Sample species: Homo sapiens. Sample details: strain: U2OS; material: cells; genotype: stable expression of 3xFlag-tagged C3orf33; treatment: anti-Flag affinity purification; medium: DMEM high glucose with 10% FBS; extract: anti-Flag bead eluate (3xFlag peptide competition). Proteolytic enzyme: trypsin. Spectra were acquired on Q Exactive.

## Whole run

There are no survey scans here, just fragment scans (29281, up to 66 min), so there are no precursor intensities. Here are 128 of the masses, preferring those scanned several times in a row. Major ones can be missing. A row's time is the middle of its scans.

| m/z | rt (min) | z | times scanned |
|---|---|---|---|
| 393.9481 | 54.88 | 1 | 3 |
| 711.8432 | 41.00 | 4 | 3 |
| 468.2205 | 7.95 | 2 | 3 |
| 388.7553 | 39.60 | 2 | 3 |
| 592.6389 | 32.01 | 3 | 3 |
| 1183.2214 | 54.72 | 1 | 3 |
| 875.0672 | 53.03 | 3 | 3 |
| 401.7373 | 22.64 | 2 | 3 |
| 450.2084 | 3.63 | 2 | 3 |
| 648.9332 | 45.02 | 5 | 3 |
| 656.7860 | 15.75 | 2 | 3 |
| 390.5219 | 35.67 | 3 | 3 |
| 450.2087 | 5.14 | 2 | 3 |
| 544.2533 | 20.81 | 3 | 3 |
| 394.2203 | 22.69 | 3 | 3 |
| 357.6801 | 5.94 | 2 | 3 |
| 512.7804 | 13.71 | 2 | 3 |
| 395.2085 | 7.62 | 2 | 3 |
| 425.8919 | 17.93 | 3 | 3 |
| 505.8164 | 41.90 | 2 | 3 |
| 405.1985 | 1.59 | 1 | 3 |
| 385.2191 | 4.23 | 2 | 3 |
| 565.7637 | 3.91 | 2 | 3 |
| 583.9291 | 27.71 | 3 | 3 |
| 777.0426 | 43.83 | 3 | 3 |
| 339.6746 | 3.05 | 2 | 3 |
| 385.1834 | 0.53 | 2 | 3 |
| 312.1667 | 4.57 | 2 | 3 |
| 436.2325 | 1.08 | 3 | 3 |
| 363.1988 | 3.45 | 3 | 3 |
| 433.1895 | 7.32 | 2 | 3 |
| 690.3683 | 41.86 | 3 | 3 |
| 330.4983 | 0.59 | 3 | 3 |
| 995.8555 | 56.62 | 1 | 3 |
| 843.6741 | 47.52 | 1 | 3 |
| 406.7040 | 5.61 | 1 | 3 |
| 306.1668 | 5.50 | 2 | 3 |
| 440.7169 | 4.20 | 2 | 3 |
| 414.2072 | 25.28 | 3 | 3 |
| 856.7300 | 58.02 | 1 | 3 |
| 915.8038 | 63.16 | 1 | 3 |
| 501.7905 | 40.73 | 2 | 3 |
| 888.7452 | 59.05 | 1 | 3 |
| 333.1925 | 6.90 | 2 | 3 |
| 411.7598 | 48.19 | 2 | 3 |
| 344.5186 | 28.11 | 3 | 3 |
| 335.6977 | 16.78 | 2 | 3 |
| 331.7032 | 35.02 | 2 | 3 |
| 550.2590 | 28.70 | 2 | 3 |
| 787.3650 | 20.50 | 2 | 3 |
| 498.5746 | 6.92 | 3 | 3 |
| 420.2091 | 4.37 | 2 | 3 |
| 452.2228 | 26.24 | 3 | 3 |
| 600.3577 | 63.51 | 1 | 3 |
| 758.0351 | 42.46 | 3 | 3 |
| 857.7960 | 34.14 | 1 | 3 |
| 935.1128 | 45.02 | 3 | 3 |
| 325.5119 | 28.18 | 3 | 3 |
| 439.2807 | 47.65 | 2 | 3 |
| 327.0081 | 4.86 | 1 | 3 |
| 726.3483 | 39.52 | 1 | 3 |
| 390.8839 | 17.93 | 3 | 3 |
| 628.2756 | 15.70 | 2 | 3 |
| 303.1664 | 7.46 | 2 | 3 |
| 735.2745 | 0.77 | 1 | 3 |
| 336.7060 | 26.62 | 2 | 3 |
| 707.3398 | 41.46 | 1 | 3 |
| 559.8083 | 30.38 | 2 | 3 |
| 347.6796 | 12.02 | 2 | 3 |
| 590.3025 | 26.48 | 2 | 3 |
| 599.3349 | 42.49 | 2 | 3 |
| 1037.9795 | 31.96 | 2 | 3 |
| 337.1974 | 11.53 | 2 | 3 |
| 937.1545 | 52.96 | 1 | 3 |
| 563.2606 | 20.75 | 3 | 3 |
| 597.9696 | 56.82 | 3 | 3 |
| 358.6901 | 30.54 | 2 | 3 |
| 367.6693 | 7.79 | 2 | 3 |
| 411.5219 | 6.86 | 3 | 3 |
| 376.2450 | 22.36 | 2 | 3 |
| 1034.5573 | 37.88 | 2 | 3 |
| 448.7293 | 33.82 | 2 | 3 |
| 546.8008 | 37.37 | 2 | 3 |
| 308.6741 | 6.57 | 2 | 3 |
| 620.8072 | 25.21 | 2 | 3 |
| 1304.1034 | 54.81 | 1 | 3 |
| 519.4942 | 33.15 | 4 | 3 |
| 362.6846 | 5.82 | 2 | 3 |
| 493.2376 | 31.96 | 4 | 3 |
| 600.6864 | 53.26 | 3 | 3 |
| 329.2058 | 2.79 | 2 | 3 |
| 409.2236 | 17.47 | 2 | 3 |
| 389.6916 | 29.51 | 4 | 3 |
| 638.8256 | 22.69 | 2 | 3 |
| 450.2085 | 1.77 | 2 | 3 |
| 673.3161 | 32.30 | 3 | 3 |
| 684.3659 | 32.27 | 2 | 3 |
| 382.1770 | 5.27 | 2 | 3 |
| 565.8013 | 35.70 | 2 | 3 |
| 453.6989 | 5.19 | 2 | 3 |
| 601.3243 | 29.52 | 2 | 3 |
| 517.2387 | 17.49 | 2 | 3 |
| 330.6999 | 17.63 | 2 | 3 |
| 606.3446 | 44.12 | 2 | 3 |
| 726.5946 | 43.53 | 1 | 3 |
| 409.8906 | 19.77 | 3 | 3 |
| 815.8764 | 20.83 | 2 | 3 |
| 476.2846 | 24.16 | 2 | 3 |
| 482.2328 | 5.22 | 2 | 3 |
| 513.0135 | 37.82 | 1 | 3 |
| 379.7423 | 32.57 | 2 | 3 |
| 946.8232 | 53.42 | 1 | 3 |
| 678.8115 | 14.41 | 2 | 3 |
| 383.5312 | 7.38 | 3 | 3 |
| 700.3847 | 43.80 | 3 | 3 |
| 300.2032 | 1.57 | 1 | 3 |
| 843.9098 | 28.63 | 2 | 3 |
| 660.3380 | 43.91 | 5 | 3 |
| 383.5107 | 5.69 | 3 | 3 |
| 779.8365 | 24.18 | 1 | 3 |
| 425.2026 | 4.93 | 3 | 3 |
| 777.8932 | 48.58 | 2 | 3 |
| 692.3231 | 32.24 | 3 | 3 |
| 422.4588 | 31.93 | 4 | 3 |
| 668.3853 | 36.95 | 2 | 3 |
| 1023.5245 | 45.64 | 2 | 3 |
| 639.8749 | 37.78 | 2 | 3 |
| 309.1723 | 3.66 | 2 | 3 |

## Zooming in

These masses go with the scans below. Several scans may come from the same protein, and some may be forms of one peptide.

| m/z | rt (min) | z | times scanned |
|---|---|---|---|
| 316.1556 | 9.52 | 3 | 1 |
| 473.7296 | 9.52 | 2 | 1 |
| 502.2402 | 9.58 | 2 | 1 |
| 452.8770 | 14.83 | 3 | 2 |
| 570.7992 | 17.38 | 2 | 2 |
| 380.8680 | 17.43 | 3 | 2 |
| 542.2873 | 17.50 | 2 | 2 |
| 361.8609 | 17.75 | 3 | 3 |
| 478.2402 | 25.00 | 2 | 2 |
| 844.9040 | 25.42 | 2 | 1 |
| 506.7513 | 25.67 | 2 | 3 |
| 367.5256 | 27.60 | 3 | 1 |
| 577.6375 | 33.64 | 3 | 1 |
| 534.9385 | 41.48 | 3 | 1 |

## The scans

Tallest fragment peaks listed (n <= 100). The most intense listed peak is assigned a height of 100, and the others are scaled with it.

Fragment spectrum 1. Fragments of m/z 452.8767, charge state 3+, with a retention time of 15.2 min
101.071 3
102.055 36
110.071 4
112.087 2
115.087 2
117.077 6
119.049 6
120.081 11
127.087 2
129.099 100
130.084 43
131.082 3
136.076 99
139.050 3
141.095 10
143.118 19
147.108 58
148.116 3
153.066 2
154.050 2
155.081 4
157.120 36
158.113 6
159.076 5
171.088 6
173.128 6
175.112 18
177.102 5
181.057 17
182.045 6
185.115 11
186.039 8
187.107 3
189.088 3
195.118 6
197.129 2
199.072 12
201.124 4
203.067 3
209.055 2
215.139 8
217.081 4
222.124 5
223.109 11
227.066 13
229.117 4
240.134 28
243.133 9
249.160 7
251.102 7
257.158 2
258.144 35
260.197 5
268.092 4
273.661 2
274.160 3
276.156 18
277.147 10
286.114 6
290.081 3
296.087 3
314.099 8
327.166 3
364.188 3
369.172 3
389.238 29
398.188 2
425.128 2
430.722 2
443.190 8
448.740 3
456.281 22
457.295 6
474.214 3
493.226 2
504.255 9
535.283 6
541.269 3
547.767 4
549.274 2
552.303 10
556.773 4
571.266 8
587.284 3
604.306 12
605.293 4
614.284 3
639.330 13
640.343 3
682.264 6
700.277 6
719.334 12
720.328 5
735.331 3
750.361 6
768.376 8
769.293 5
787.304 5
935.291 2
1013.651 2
ID: EDSEKESYLEK (very strong, 99%)
Source protein: Protein C3orf33 (C3orf33, Q6P1S2)
Peak labels: a_1 102.06, y_1-NH3 130.08, imm(Y) 136.08, a_2 217.08, b_2-H2O 227.07, y_2-H2O 258.14, y_2 276.16, b_3-H2O 314.10, int. SYL 364.19, y_3 389.24, y_7^2 448.74, int. ESYL 493.23, y_8-H2O^2 504.26, y_4-NH3 535.28, y_9-H2O^2 547.77, y_4 552.30, y_9^2 556.77, y_10-H2O^2 605.29, y_10^2 614.28, y_5 639.33, b_6-H2O 700.28, y_6-H2O 750.36, y_6 768.38, b_7-H2O 787.30

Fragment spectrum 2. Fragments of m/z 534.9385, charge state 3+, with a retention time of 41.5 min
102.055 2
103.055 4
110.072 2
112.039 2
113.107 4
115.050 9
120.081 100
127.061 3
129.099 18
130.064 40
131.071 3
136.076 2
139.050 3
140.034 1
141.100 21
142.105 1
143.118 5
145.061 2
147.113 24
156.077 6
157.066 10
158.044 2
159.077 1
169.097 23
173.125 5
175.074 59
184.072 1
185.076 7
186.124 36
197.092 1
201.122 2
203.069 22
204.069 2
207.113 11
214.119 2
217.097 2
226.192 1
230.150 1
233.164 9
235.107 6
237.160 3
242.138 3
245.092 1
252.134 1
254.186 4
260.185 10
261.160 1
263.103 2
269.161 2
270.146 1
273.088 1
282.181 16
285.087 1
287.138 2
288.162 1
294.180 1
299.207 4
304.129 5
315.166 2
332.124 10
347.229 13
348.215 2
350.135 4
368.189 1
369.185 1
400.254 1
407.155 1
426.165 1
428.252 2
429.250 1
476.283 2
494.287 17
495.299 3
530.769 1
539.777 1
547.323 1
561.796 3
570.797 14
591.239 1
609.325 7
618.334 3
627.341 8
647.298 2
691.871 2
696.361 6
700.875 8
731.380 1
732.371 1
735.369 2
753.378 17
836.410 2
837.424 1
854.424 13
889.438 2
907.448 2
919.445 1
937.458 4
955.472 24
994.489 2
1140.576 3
ID: DSFLK(+57.02)TTGSDFSLK (strong, 90%)
Source protein: Protein C3orf33 (C3orf33, Q6P1S2)
Peak labels: imm(F) 120.08, int. GS 145.06, y_1 147.11, int. TG 159.08, a_2 175.07, int. SL 201.12, b_2 203.07, int. SF-CO 207.11, int. SF-H2O 217.10, int. FL-CO 233.16, int. SF 235.11, int. FL 261.16, int. DF 263.10, int. LK(+57.02) 299.21, b_3-H2O 332.12, y_3 347.23, b_3 350.14, y_7-H2O^2 368.19, int. LK(+57.02)T 400.25, int. GSDF 407.16, y_4-H2O 476.28, int. FLK(+57.02)T 547.32, y_10-H2O^2 561.80, y_10^2 570.80, y_5 609.33, y_11-H2O^2 618.33, y_11^2 627.34, y_12-H2O^2 691.87, y_6 696.36, y_12^2 700.88, b_6-H2O 731.38, y_7-H2O 735.37, y_7 753.38, y_8-H2O 836.41, y_8 854.42, b_8-H2O 889.44, b_8 907.45, y_9-H2O 937.46, y_9 955.47, b_9 994.49, y_10 1140.58

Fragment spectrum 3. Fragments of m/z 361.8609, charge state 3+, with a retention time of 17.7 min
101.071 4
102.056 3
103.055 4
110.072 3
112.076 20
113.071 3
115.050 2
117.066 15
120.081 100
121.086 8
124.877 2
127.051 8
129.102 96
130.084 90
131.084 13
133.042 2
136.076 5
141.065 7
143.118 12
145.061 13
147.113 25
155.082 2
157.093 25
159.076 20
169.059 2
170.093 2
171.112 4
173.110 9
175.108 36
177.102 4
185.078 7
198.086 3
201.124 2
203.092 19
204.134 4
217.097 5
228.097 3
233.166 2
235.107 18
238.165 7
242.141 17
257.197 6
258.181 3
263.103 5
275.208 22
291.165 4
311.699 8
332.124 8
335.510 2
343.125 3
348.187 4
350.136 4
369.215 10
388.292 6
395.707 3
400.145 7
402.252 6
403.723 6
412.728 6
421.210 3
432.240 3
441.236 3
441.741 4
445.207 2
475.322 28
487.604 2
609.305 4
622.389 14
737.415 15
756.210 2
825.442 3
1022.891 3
ID: TTGSDFSLKK (very strong, 99%)
Source protein: Protein C3orf33 (C3orf33, Q6P1S2)
Peak labels: int. GS-CO 117.07, imm(F) 120.08, int. GS-H2O 127.05, y_1-H2O 129.10, y_1-NH3 130.08, int. TG-H2O 141.07, int. GS 145.06, y_1 147.11, int. TG 159.08, a_2 175.11, int. SL 201.12, int. FS-H2O 217.10, int. FS 235.11, y_4^2 238.17, y_2-H2O 257.20, y_2-NH3 258.18, int. DF 263.10, y_2 275.21, y_5^2 311.70, int. SDF-H2O 332.12, int. SDF 350.14, y_6^2 369.22, y_3 388.29, y_7-H2O^2 403.72, y_7^2 412.73, y_8^2 441.24, y_8^2 iso1 441.74, y_4 475.32, y_5 622.39, y_6 737.42

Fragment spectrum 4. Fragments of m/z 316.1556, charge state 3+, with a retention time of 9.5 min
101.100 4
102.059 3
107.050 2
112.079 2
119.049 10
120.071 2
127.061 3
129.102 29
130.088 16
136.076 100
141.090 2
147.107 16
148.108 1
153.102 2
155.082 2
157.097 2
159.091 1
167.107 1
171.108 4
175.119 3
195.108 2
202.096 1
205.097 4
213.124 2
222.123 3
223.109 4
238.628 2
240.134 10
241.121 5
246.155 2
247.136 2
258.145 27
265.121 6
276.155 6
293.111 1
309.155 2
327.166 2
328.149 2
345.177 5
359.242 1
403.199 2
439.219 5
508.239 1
ID: KESYYEK (strong, 95%)
Source protein: Protein C3orf33 (C3orf33, Q6P1S2)
Peak labels: y_1-H2O 129.10, y_1-NH3 130.09, imm(Y) 136.08, b_2-H2O 240.13, b_2-NH3 241.12, b_2 258.15, y_2 276.16, int. YE 293.11, b_3-H2O 327.17, b_3-NH3 328.15, b_3 345.18, y_3 439.22, b_4 508.24

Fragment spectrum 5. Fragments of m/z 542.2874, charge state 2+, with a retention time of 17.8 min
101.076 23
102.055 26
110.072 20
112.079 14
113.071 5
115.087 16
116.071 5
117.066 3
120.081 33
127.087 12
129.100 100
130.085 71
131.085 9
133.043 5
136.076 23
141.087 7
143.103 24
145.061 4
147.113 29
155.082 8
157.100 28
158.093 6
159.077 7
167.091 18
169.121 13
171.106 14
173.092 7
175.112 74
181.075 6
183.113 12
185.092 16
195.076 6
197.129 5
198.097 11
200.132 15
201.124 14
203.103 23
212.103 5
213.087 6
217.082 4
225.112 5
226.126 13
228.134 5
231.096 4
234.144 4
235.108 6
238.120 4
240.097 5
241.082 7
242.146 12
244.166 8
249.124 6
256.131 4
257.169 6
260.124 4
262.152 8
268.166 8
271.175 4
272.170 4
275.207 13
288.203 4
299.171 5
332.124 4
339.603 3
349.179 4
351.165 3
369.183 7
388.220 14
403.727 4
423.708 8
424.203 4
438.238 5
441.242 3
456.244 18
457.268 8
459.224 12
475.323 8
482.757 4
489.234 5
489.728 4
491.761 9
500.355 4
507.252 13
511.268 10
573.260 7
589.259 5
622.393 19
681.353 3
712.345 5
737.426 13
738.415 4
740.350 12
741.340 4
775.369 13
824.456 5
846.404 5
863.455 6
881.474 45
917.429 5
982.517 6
Same neutral mass as scan 3, in a different charge state and at about the same time. Shared peaks include that scan's y_1, y_2, y_4, y_5, y_6 and y_8^2.
ID: TTGSDFSLKK (very strong, 99%)
Source protein: Protein C3orf33 (C3orf33, Q6P1S2)
Peak labels: imm(F) 120.08, y_1-NH3 130.09, y_1 147.11, b_2-H2O 185.09, b_2 203.10, b_3 260.12, y_2 275.21, y_7-H2O^2 403.73, y_8^2 441.24, y_4 475.32, y_9-H2O^2 482.76, y_9^2 491.76, y_5 622.39, y_6 737.43, y_7 824.46, y_8-H2O 863.46, y_8 881.47, y_9 982.52

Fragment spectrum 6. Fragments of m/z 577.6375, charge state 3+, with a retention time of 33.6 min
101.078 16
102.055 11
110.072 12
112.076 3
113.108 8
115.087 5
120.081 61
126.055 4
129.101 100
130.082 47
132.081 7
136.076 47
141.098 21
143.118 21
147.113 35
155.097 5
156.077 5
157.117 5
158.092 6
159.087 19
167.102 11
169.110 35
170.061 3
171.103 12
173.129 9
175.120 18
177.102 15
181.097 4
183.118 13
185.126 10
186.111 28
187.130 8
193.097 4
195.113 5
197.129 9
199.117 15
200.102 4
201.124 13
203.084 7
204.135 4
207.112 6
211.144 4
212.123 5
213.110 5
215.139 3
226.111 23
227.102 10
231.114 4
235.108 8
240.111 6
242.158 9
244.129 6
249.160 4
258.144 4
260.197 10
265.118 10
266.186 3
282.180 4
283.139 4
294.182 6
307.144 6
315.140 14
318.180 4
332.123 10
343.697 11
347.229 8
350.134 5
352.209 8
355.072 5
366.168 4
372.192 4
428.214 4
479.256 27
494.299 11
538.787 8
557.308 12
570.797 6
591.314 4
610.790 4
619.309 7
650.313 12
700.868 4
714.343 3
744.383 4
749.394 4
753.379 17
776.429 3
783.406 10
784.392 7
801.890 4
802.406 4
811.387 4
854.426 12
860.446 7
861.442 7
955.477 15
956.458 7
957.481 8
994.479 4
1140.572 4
Compared with scan 2, the neutral mass is about 128.10 Da heavier. The peaks in common include scan 2's y_1, y_3, y_7, y_8, y_9, y_10, y_10^2 and y_12^2.
ID: KDSFLK(+57.02)TTGSDFSLK (strong, 90%)
Source protein: Protein C3orf33 (C3orf33, Q6P1S2)
Peak labels: imm(F) 120.08, y_1-H2O 129.10, y_1 147.11, b_2-NH3 227.10, b_2 244.13, y_2 260.20, int. DSF-H2O 332.12, y_3 347.23, int. DSF 350.13, y_4 494.30, y_10^2 570.80, b_5 591.31, b_11-NH3^2 610.79, b_11^2 619.31, y_12^2 700.87, y_13^2 744.38, y_7 753.38, b_6 776.43, b_14-NH3^2 784.39, y_8 854.43, b_7-NH3 860.45, b_7-NH3 iso1 861.44, y_9 955.48, y_10 1140.57

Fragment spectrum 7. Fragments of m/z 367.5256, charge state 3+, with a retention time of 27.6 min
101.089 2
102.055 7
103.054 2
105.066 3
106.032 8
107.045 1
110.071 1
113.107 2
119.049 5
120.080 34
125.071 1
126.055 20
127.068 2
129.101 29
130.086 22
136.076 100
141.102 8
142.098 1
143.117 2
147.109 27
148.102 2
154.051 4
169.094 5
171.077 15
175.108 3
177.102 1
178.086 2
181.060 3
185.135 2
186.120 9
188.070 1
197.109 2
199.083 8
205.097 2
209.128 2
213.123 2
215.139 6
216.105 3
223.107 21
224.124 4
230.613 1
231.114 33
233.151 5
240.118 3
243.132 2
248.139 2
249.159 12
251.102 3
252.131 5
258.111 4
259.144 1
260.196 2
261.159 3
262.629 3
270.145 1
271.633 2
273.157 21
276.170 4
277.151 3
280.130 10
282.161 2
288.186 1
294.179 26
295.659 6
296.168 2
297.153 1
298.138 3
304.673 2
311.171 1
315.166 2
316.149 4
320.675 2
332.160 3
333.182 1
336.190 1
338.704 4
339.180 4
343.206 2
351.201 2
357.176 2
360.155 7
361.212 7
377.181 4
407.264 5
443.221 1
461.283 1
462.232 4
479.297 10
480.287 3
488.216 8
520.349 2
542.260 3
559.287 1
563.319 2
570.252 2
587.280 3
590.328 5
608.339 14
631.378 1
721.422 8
ID: ESYLEK(+57.02)FK (moderate, 75%) / none of these (very weak, 25%)
Source protein: Protein C3orf33 (C3orf33, Q6P1S2), if the peptide is right
Peak labels: a_1 102.06, imm(F) 120.08, y_1-H2O 129.10, y_1-NH3 130.09, imm(Y) 136.08, y_2-H2O 276.17, y_2-NH3 277.15, y_2 294.18, y_4^2 304.67, y_5^2 361.21, y_3-H2O 461.28, int. EK(+57.02)F 462.23, y_3 479.30, y_4-H2O 590.33, y_4 608.34, y_5 721.42

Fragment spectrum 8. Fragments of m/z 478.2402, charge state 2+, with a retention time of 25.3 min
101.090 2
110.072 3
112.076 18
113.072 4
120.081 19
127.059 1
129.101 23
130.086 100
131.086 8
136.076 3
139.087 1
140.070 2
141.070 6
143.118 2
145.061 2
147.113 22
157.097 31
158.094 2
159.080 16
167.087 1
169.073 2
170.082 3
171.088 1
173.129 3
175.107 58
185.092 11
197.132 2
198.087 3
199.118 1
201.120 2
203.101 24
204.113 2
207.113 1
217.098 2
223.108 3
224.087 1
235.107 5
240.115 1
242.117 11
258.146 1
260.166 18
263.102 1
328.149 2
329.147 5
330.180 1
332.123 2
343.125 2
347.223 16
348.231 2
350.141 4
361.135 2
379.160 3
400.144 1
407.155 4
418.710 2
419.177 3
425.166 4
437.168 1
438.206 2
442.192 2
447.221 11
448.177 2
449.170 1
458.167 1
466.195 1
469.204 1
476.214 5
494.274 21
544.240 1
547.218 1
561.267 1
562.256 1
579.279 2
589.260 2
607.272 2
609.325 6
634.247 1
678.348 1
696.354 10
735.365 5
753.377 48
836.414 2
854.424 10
Compared with scan 5, this peptide measures about 128.09 Da lighter. Shared peaks include scan 5's b_2 and y_1. Shifted by that mass: scan 5's y_6 to 609.33 (y_5 here), y_7 to 696.35 (y_6 here), y_8 to 753.38 (y_7 here), y_9 to 854.42 (y_8 here).
ID: TTGSDFSLK (very strong, 99%)
Source protein: Protein C3orf33 (C3orf33, Q6P1S2)
Peak labels: imm(F) 120.08, y_1-H2O 129.10, y_1-NH3 130.09, int. GS 145.06, y_1 147.11, a_2 175.11, b_2-H2O 185.09, b_2 203.10, int. FS-CO 207.11, int. FS-H2O 217.10, int. FS 235.11, int. DF 263.10, b_4-H2O 329.15, int. TGSD 361.14, int. GSDF 407.16, y_8-H2O^2 418.71, int. SDFS 437.17, y_5 609.33, y_6-H2O 678.35, y_6 696.35, y_7-H2O 735.37, y_7 753.38, y_8-H2O 836.41, y_8 854.42

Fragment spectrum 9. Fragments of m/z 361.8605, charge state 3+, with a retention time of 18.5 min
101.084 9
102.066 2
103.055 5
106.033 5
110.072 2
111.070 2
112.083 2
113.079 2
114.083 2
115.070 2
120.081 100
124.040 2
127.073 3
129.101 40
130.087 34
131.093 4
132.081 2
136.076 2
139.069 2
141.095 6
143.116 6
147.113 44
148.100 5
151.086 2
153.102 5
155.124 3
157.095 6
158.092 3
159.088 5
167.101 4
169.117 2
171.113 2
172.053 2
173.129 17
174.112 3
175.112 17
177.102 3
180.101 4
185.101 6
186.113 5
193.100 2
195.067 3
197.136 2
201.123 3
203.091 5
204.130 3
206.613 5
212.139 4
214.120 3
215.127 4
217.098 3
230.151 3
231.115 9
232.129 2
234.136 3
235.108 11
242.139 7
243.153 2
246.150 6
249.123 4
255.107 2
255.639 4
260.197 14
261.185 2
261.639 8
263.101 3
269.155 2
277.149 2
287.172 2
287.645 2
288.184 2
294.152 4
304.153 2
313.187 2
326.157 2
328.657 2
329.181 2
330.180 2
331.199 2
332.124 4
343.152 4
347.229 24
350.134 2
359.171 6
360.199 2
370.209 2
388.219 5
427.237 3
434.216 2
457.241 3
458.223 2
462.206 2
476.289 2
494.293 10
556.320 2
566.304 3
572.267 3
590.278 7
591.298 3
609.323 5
Compared with scan 8, the neutral mass is about 128.09 Da heavier. Shared peaks include that scan's y_1 and y_5. Moved by the same mass: scan 8's b_2 to 331.20 (b_3 here).
ID: KTTGSDFSLK (very strong, 99%)
Source protein: Protein C3orf33 (C3orf33, Q6P1S2)
Peak labels: imm(F) 120.08, y_1-H2O 129.10, y_1-NH3 130.09, y_1 147.11, b_3-H2O^2 157.10, int. SL-CO 173.13, int. SL 201.12, b_2-H2O 212.14, int. FS-H2O 217.10, b_2 230.15, int. FS 235.11, y_2 260.20, int. DF 263.10, b_3-H2O 313.19, b_3 331.20, int. SDF-H2O 332.12, y_3 347.23, int. SDF 350.13, b_4-H2O 370.21, b_4 388.22, b_5-H2O 457.24, b_5-NH3 458.22, y_4-H2O 476.29, y_4 494.29, b_6-H2O 572.27, b_6 590.28, y_5 609.32

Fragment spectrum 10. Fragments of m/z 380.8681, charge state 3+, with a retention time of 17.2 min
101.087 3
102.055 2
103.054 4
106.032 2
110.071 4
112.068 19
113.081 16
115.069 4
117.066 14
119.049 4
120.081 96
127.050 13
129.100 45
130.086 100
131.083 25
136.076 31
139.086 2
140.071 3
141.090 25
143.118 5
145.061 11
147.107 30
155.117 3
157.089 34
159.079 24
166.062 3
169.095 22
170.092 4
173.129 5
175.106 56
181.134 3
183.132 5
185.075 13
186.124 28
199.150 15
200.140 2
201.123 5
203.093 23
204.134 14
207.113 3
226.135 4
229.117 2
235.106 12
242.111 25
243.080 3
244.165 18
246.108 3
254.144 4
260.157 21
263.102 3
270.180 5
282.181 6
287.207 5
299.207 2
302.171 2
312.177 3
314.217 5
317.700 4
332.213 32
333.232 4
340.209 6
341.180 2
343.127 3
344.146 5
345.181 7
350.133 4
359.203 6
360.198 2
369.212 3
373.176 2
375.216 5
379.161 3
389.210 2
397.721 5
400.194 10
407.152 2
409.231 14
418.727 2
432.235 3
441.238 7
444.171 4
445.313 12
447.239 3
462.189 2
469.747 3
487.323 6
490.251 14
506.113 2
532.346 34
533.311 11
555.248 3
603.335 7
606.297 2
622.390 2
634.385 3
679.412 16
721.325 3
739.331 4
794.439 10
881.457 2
Compared with scan 3, the neutral mass is about 57.02 Da heavier. Moved by the same mass, divided by the ion's charge: scan 3's y_3 to 445.31, y_4 to 532.35, y_5 to 679.41, y_5^2 to 340.21, y_6 to 794.44.
ID: TTGSDFSLK(+57.02)K (weak, 55%) / TTGSDFSLKK(+57.02) (very weak, 20%) / none of these (very weak, 25%)
Source protein: Protein C3orf33 (C3orf33, Q6P1S2), if the peptide is right
Peak labels under the best match: imm(F) 120.08, y_1-H2O 129.10, y_1-NH3 130.09, a_2 175.11, b_3-H2O 242.11, int. TGS 246.11, y_2-H2O 314.22, y_5^2 340.21, int. SDF 350.13, y_6-NH3^2 389.21, y_6^2 397.72, int. GSDF 407.15, y_7-H2O^2 432.24, y_7^2 441.24, b_5-H2O 444.17, y_3 445.31, b_5 462.19, y_8^2 469.75, y_4 532.35, y_5 679.41, y_6 794.44, y_7 881.46

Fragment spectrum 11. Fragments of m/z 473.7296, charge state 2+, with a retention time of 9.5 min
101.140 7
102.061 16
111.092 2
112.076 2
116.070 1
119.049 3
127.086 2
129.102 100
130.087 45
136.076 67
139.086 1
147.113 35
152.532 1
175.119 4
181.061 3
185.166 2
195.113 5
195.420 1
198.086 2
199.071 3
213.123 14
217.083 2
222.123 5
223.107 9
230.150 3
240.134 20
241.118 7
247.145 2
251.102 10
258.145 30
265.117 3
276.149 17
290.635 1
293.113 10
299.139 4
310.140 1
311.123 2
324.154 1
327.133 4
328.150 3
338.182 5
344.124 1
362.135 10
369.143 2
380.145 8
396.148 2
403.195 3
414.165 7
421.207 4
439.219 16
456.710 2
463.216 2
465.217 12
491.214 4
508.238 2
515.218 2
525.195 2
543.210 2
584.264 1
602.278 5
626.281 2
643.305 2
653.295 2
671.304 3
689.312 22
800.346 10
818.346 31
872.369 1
Same neutral mass as scan 4, at another charge and at about the same time. The peaks in common include that scan's b_2, b_4 and y_3.
ID: KESYYEK (very strong, 99%)
Source protein: Protein C3orf33 (C3orf33, Q6P1S2)
Peak labels: y_1-H2O 129.10, y_1-NH3 130.09, imm(Y) 136.08, y_1 147.11, int. ES-H2O 199.07, int. ES 217.08, int. SY-CO 223.11, a_2 230.15, b_2-H2O 240.13, b_2-NH3 241.12, int. SY 251.10, b_2 258.15, int. YE-CO 265.12, int. YE 293.11, int. YY-CO 299.14, int. YY 327.13, b_3-NH3 328.15, int. ESY-H2O 362.14, int. ESY 380.15, int. SYY 414.17, y_3-H2O 421.21, y_3 439.22, precursor-NH3^2 465.22, b_4-NH3 491.21, b_4 508.24, int. ESYY 543.21, y_4-H2O 584.26, y_4 602.28, a_5 643.31, b_5-H2O 653.30, b_5 671.30, y_5 689.31, b_6 800.35

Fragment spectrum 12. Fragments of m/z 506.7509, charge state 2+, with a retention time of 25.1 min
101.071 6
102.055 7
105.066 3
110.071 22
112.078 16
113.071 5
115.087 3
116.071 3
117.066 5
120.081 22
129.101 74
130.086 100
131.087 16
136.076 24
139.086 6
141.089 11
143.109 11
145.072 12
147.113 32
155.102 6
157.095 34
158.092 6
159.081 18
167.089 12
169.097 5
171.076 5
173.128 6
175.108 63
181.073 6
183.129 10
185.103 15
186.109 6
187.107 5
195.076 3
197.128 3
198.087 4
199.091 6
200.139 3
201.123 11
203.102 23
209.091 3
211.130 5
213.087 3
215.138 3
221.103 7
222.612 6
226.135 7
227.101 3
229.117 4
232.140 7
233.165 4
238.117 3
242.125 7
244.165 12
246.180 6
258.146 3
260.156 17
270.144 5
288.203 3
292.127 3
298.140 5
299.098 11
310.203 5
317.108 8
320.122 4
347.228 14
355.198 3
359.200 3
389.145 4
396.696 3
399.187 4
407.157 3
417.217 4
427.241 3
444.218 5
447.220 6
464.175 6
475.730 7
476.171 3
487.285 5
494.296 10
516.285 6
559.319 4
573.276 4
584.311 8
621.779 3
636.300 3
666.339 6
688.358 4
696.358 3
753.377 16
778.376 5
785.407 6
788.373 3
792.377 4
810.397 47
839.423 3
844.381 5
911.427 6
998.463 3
Against scan 8, this peptide measures about 57.02 Da heavier. The peaks in common include scan 8's b_2 and y_1. Moved by the same mass: scan 8's y_5 to 666.34, y_6 to 753.38, y_7 to 810.40.
ID: TTGSD(+57.02)FSLK (strong, 90%)
Source protein: Protein C3orf33 (C3orf33, Q6P1S2)
Peak labels: imm(F) 120.08, y_1-H2O 129.10, y_1-NH3 130.09, y_1 147.11, a_2 175.11, b_2 203.10, int. GSD(+57.02)-H2O 299.10, int. GSD(+57.02) 317.11, y_3 347.23, int. SD(+57.02)F-H2O 389.15, y_7-H2O^2 396.70, int. SD(+57.02)F 407.16, y_8-H2O^2 447.22, int. GSD(+57.02)F 464.18, y_4 494.30, y_5 666.34, y_6 753.38, y_7 810.40

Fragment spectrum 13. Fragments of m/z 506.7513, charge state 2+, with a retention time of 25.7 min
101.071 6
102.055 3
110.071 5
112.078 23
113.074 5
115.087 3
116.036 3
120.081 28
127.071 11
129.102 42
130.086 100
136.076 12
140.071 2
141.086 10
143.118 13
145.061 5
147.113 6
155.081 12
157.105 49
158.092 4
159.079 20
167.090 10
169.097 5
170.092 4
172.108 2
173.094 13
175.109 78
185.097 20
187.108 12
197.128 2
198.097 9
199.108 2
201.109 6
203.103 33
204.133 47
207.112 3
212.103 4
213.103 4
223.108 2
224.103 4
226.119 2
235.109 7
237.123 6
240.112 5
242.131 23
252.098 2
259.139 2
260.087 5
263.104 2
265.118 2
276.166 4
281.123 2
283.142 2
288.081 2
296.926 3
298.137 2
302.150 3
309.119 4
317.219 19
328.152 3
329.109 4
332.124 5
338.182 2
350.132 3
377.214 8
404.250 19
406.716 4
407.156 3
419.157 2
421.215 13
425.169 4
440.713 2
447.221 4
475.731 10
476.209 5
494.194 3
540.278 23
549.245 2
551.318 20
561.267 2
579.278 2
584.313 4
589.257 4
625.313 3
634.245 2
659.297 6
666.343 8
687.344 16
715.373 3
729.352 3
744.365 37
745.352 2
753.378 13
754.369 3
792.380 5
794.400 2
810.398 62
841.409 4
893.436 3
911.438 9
Same neutral mass and time as scan 12, whose b_2, y_5, y_6 and y_7 recur. So it is probably the same peptide, although on its own this scan gives no match.
ID: no confident match

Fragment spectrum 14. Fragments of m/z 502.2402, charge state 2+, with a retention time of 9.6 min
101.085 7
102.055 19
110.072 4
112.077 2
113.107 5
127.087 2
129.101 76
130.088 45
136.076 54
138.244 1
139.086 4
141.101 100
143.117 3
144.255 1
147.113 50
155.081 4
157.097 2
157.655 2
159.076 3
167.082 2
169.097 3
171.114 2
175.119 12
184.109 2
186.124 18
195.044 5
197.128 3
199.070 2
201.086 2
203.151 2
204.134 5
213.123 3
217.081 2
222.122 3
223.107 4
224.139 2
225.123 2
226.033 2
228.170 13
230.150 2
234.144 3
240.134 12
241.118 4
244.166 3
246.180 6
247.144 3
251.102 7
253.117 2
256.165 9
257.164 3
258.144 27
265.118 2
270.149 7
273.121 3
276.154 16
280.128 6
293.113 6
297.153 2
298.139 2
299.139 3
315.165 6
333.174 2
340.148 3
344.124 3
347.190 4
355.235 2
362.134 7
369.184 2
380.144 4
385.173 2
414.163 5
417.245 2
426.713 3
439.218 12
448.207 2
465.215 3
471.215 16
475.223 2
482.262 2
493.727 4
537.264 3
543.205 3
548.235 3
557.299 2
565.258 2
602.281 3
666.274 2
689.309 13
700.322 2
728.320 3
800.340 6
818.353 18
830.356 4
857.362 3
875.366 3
Against scan 4, the neutral mass is about 57.02 Da heavier. Recurring here: that scan's y_2 and y_3. Moved by the same mass: scan 4's b_2 to 315.17, b_4 to 565.26.
ID: (+57.02)-KESYYEK (weak, 60%) / K(+57.02)ESYYEK (very weak, 15%) / none of these (very weak, 25%)
Source protein: Protein C3orf33 (C3orf33, Q6P1S2), if the peptide is right
Peak labels under the best match: imm(E) 102.06, y_1-H2O 129.10, y_1-NH3 130.09, imm(Y) 136.08, y_1 147.11, b_1 186.12, y_2-H2O 258.14, y_2 276.15, b_2-H2O 297.15, b_2-NH3 298.14, b_2 315.17, int. ESY-H2O 362.13, int. ESY 380.14, b_3-NH3 385.17, int. SYY 414.16, y_3 439.22, precursor-NH3^2 493.73, a_4 537.26, int. ESYY 543.21, b_4-NH3 548.24, b_4 565.26, y_4 602.28, y_5 689.31, b_5 728.32, y_6-H2O 800.34, y_6 818.35, b_6 857.36

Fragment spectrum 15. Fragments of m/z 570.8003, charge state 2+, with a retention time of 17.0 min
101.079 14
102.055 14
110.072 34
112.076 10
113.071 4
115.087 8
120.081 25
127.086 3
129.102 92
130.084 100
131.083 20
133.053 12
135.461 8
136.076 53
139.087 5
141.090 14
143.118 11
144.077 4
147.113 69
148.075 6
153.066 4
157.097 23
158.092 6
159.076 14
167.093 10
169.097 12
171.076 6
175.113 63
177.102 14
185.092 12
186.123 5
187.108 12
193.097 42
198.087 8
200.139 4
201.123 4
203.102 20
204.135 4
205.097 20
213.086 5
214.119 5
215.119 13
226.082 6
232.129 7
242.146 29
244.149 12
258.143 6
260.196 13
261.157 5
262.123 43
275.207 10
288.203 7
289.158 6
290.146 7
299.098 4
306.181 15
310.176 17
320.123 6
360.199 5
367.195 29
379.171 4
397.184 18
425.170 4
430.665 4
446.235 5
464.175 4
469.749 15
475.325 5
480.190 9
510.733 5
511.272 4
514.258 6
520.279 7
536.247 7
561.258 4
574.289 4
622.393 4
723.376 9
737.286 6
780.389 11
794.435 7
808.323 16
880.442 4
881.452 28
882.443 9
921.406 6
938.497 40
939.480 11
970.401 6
Against scan 3, this peptide measures about 57.03 Da heavier. The peaks in common include scan 3's y_1, y_2, y_4 and y_5. Shifted by that mass, divided by the ion's charge: that scan's y_6 to 794.44, y_8^2 to 469.75.
ID: TTGSD(+57.02)FSLKK (strong, 90%)
Source protein: Protein C3orf33 (C3orf33, Q6P1S2)
Peak labels: imm(F) 120.08, y_1-H2O 129.10, y_1-NH3 130.08, y_1 147.11, b_2-H2O 185.09, b_2 203.10, a_3 232.13, y_2 275.21, int. GSD(+57.02)F 464.18, y_8^2 469.75, y_4 475.33, y_9-H2O^2 511.27, y_9^2 520.28, y_5 622.39, y_6 794.44, y_8 938.50

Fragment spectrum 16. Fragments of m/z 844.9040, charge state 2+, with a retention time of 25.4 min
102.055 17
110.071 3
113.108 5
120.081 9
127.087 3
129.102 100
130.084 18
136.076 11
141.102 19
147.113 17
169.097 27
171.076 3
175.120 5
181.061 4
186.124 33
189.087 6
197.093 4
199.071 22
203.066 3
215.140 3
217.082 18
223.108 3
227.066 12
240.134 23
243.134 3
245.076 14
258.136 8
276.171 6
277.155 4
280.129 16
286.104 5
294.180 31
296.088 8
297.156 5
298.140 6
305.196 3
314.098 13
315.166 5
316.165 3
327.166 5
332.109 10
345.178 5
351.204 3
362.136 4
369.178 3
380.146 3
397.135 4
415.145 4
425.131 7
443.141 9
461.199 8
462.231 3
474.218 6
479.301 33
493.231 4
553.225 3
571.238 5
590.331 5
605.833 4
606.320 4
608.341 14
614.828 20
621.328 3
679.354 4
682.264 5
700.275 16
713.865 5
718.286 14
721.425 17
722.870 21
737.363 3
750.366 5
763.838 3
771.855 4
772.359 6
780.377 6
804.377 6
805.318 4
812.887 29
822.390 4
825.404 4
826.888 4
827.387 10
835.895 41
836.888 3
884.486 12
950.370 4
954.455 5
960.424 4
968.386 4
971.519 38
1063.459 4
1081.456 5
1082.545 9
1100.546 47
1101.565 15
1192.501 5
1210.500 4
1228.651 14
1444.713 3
Against scan 1, this peptide measures about 332.19 Da heavier. Shifted by that mass: that scan's y_2 to 608.34 (y_4 here), y_3 to 721.43 (y_5 here), y_4 to 884.49 (y_6 here), y_5 to 971.52 (y_7 here), y_6 to 1100.55 (y_8 here).
ID: EDSEKESYLEK(+57.02)FK (moderate, 75%) / none of these (very weak, 25%)
Source protein: Protein C3orf33 (C3orf33, Q6P1S2), if the peptide is right
Peak labels: a_1 102.06, imm(F) 120.08, y_1-H2O 129.10, y_1-NH3 130.08, imm(Y) 136.08, y_1 147.11, int. DS 203.07, int. LE-CO 215.14, a_2 217.08, b_2-H2O 227.07, int. LE 243.13, b_2 245.08, y_2-H2O 276.17, y_2-NH3 277.16, y_2 294.18, int. EK(+57.02)-H2O 297.16, b_3-H2O 314.10, int. EK(+57.02) 315.17, int. SEK-H2O 327.17, b_3 332.11, int. SEK 345.18, int. ESY-H2O 362.14, int. ESY 380.15, b_4-H2O 443.14, int. EK(+57.02)F 462.23, int. SEKE 474.22, y_3 479.30, int. ESYL 493.23, b_5-H2O 571.24, y_4-H2O 590.33, y_9-H2O^2 605.83, y_9-NH3^2 606.32, y_4 608.34, y_9^2 614.83, y_10^2 679.35, b_6-H2O 700.28, y_11-H2O^2 713.87, b_6 718.29, y_5 721.43, y_11^2 722.87, b_12^2 771.86, b_12^2 iso1 772.36, y_12^2 780.38, b_7 805.32, precursor-H2O^2 835.90, y_6 884.49, b_8-H2O 950.37, b_8 968.39, y_7 971.52, b_9-H2O 1063.46, b_9 1081.46, y_8-H2O 1082.55, y_8 1100.55, b_10-H2O 1192.50, b_10 1210.50, y_9 1228.65, y_11 1444.71

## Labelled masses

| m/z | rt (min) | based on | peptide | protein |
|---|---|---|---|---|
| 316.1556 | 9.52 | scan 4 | KESYYEK | C3orf33 |
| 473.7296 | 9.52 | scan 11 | KESYYEK | C3orf33 |
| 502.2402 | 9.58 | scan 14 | (+57.02)-KESYYEK (uncertain) | C3orf33, if the peptide is right |
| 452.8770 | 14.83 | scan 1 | EDSEKESYLEK | C3orf33 |
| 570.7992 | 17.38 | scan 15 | TTGSD(+57.02)FSLKK | C3orf33 |
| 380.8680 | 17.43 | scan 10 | TTGSDFSLK(+57.02)K (uncertain) | C3orf33, if the peptide is right |
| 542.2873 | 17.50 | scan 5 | TTGSDFSLKK | C3orf33 |
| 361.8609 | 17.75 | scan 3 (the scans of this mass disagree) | TTGSDFSLKK | C3orf33 |
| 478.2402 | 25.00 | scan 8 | TTGSDFSLK | C3orf33 |
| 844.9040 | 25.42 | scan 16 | EDSEKESYLEK(+57.02)FK (uncertain) | C3orf33, if the peptide is right |
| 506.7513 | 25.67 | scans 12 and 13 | TTGSD(+57.02)FSLK | C3orf33 |
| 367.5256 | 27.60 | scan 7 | ESYLEK(+57.02)FK (uncertain) | C3orf33, if the peptide is right |
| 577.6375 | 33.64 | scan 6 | KDSFLK(+57.02)TTGSDFSLK | C3orf33 |
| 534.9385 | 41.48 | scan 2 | DSFLK(+57.02)TTGSDFSLK | C3orf33 |

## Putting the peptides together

- Scans 1, 2, 3, 4, 5, 6, 8, 9, 11, 12 and 15: 7 peptides of Protein C3orf33 (C3orf33, Q6P1S2). These scans cover residues 218-228 and 239-260 of its 294 residues. Scans 7, 10, 14 and 16 may belong here too.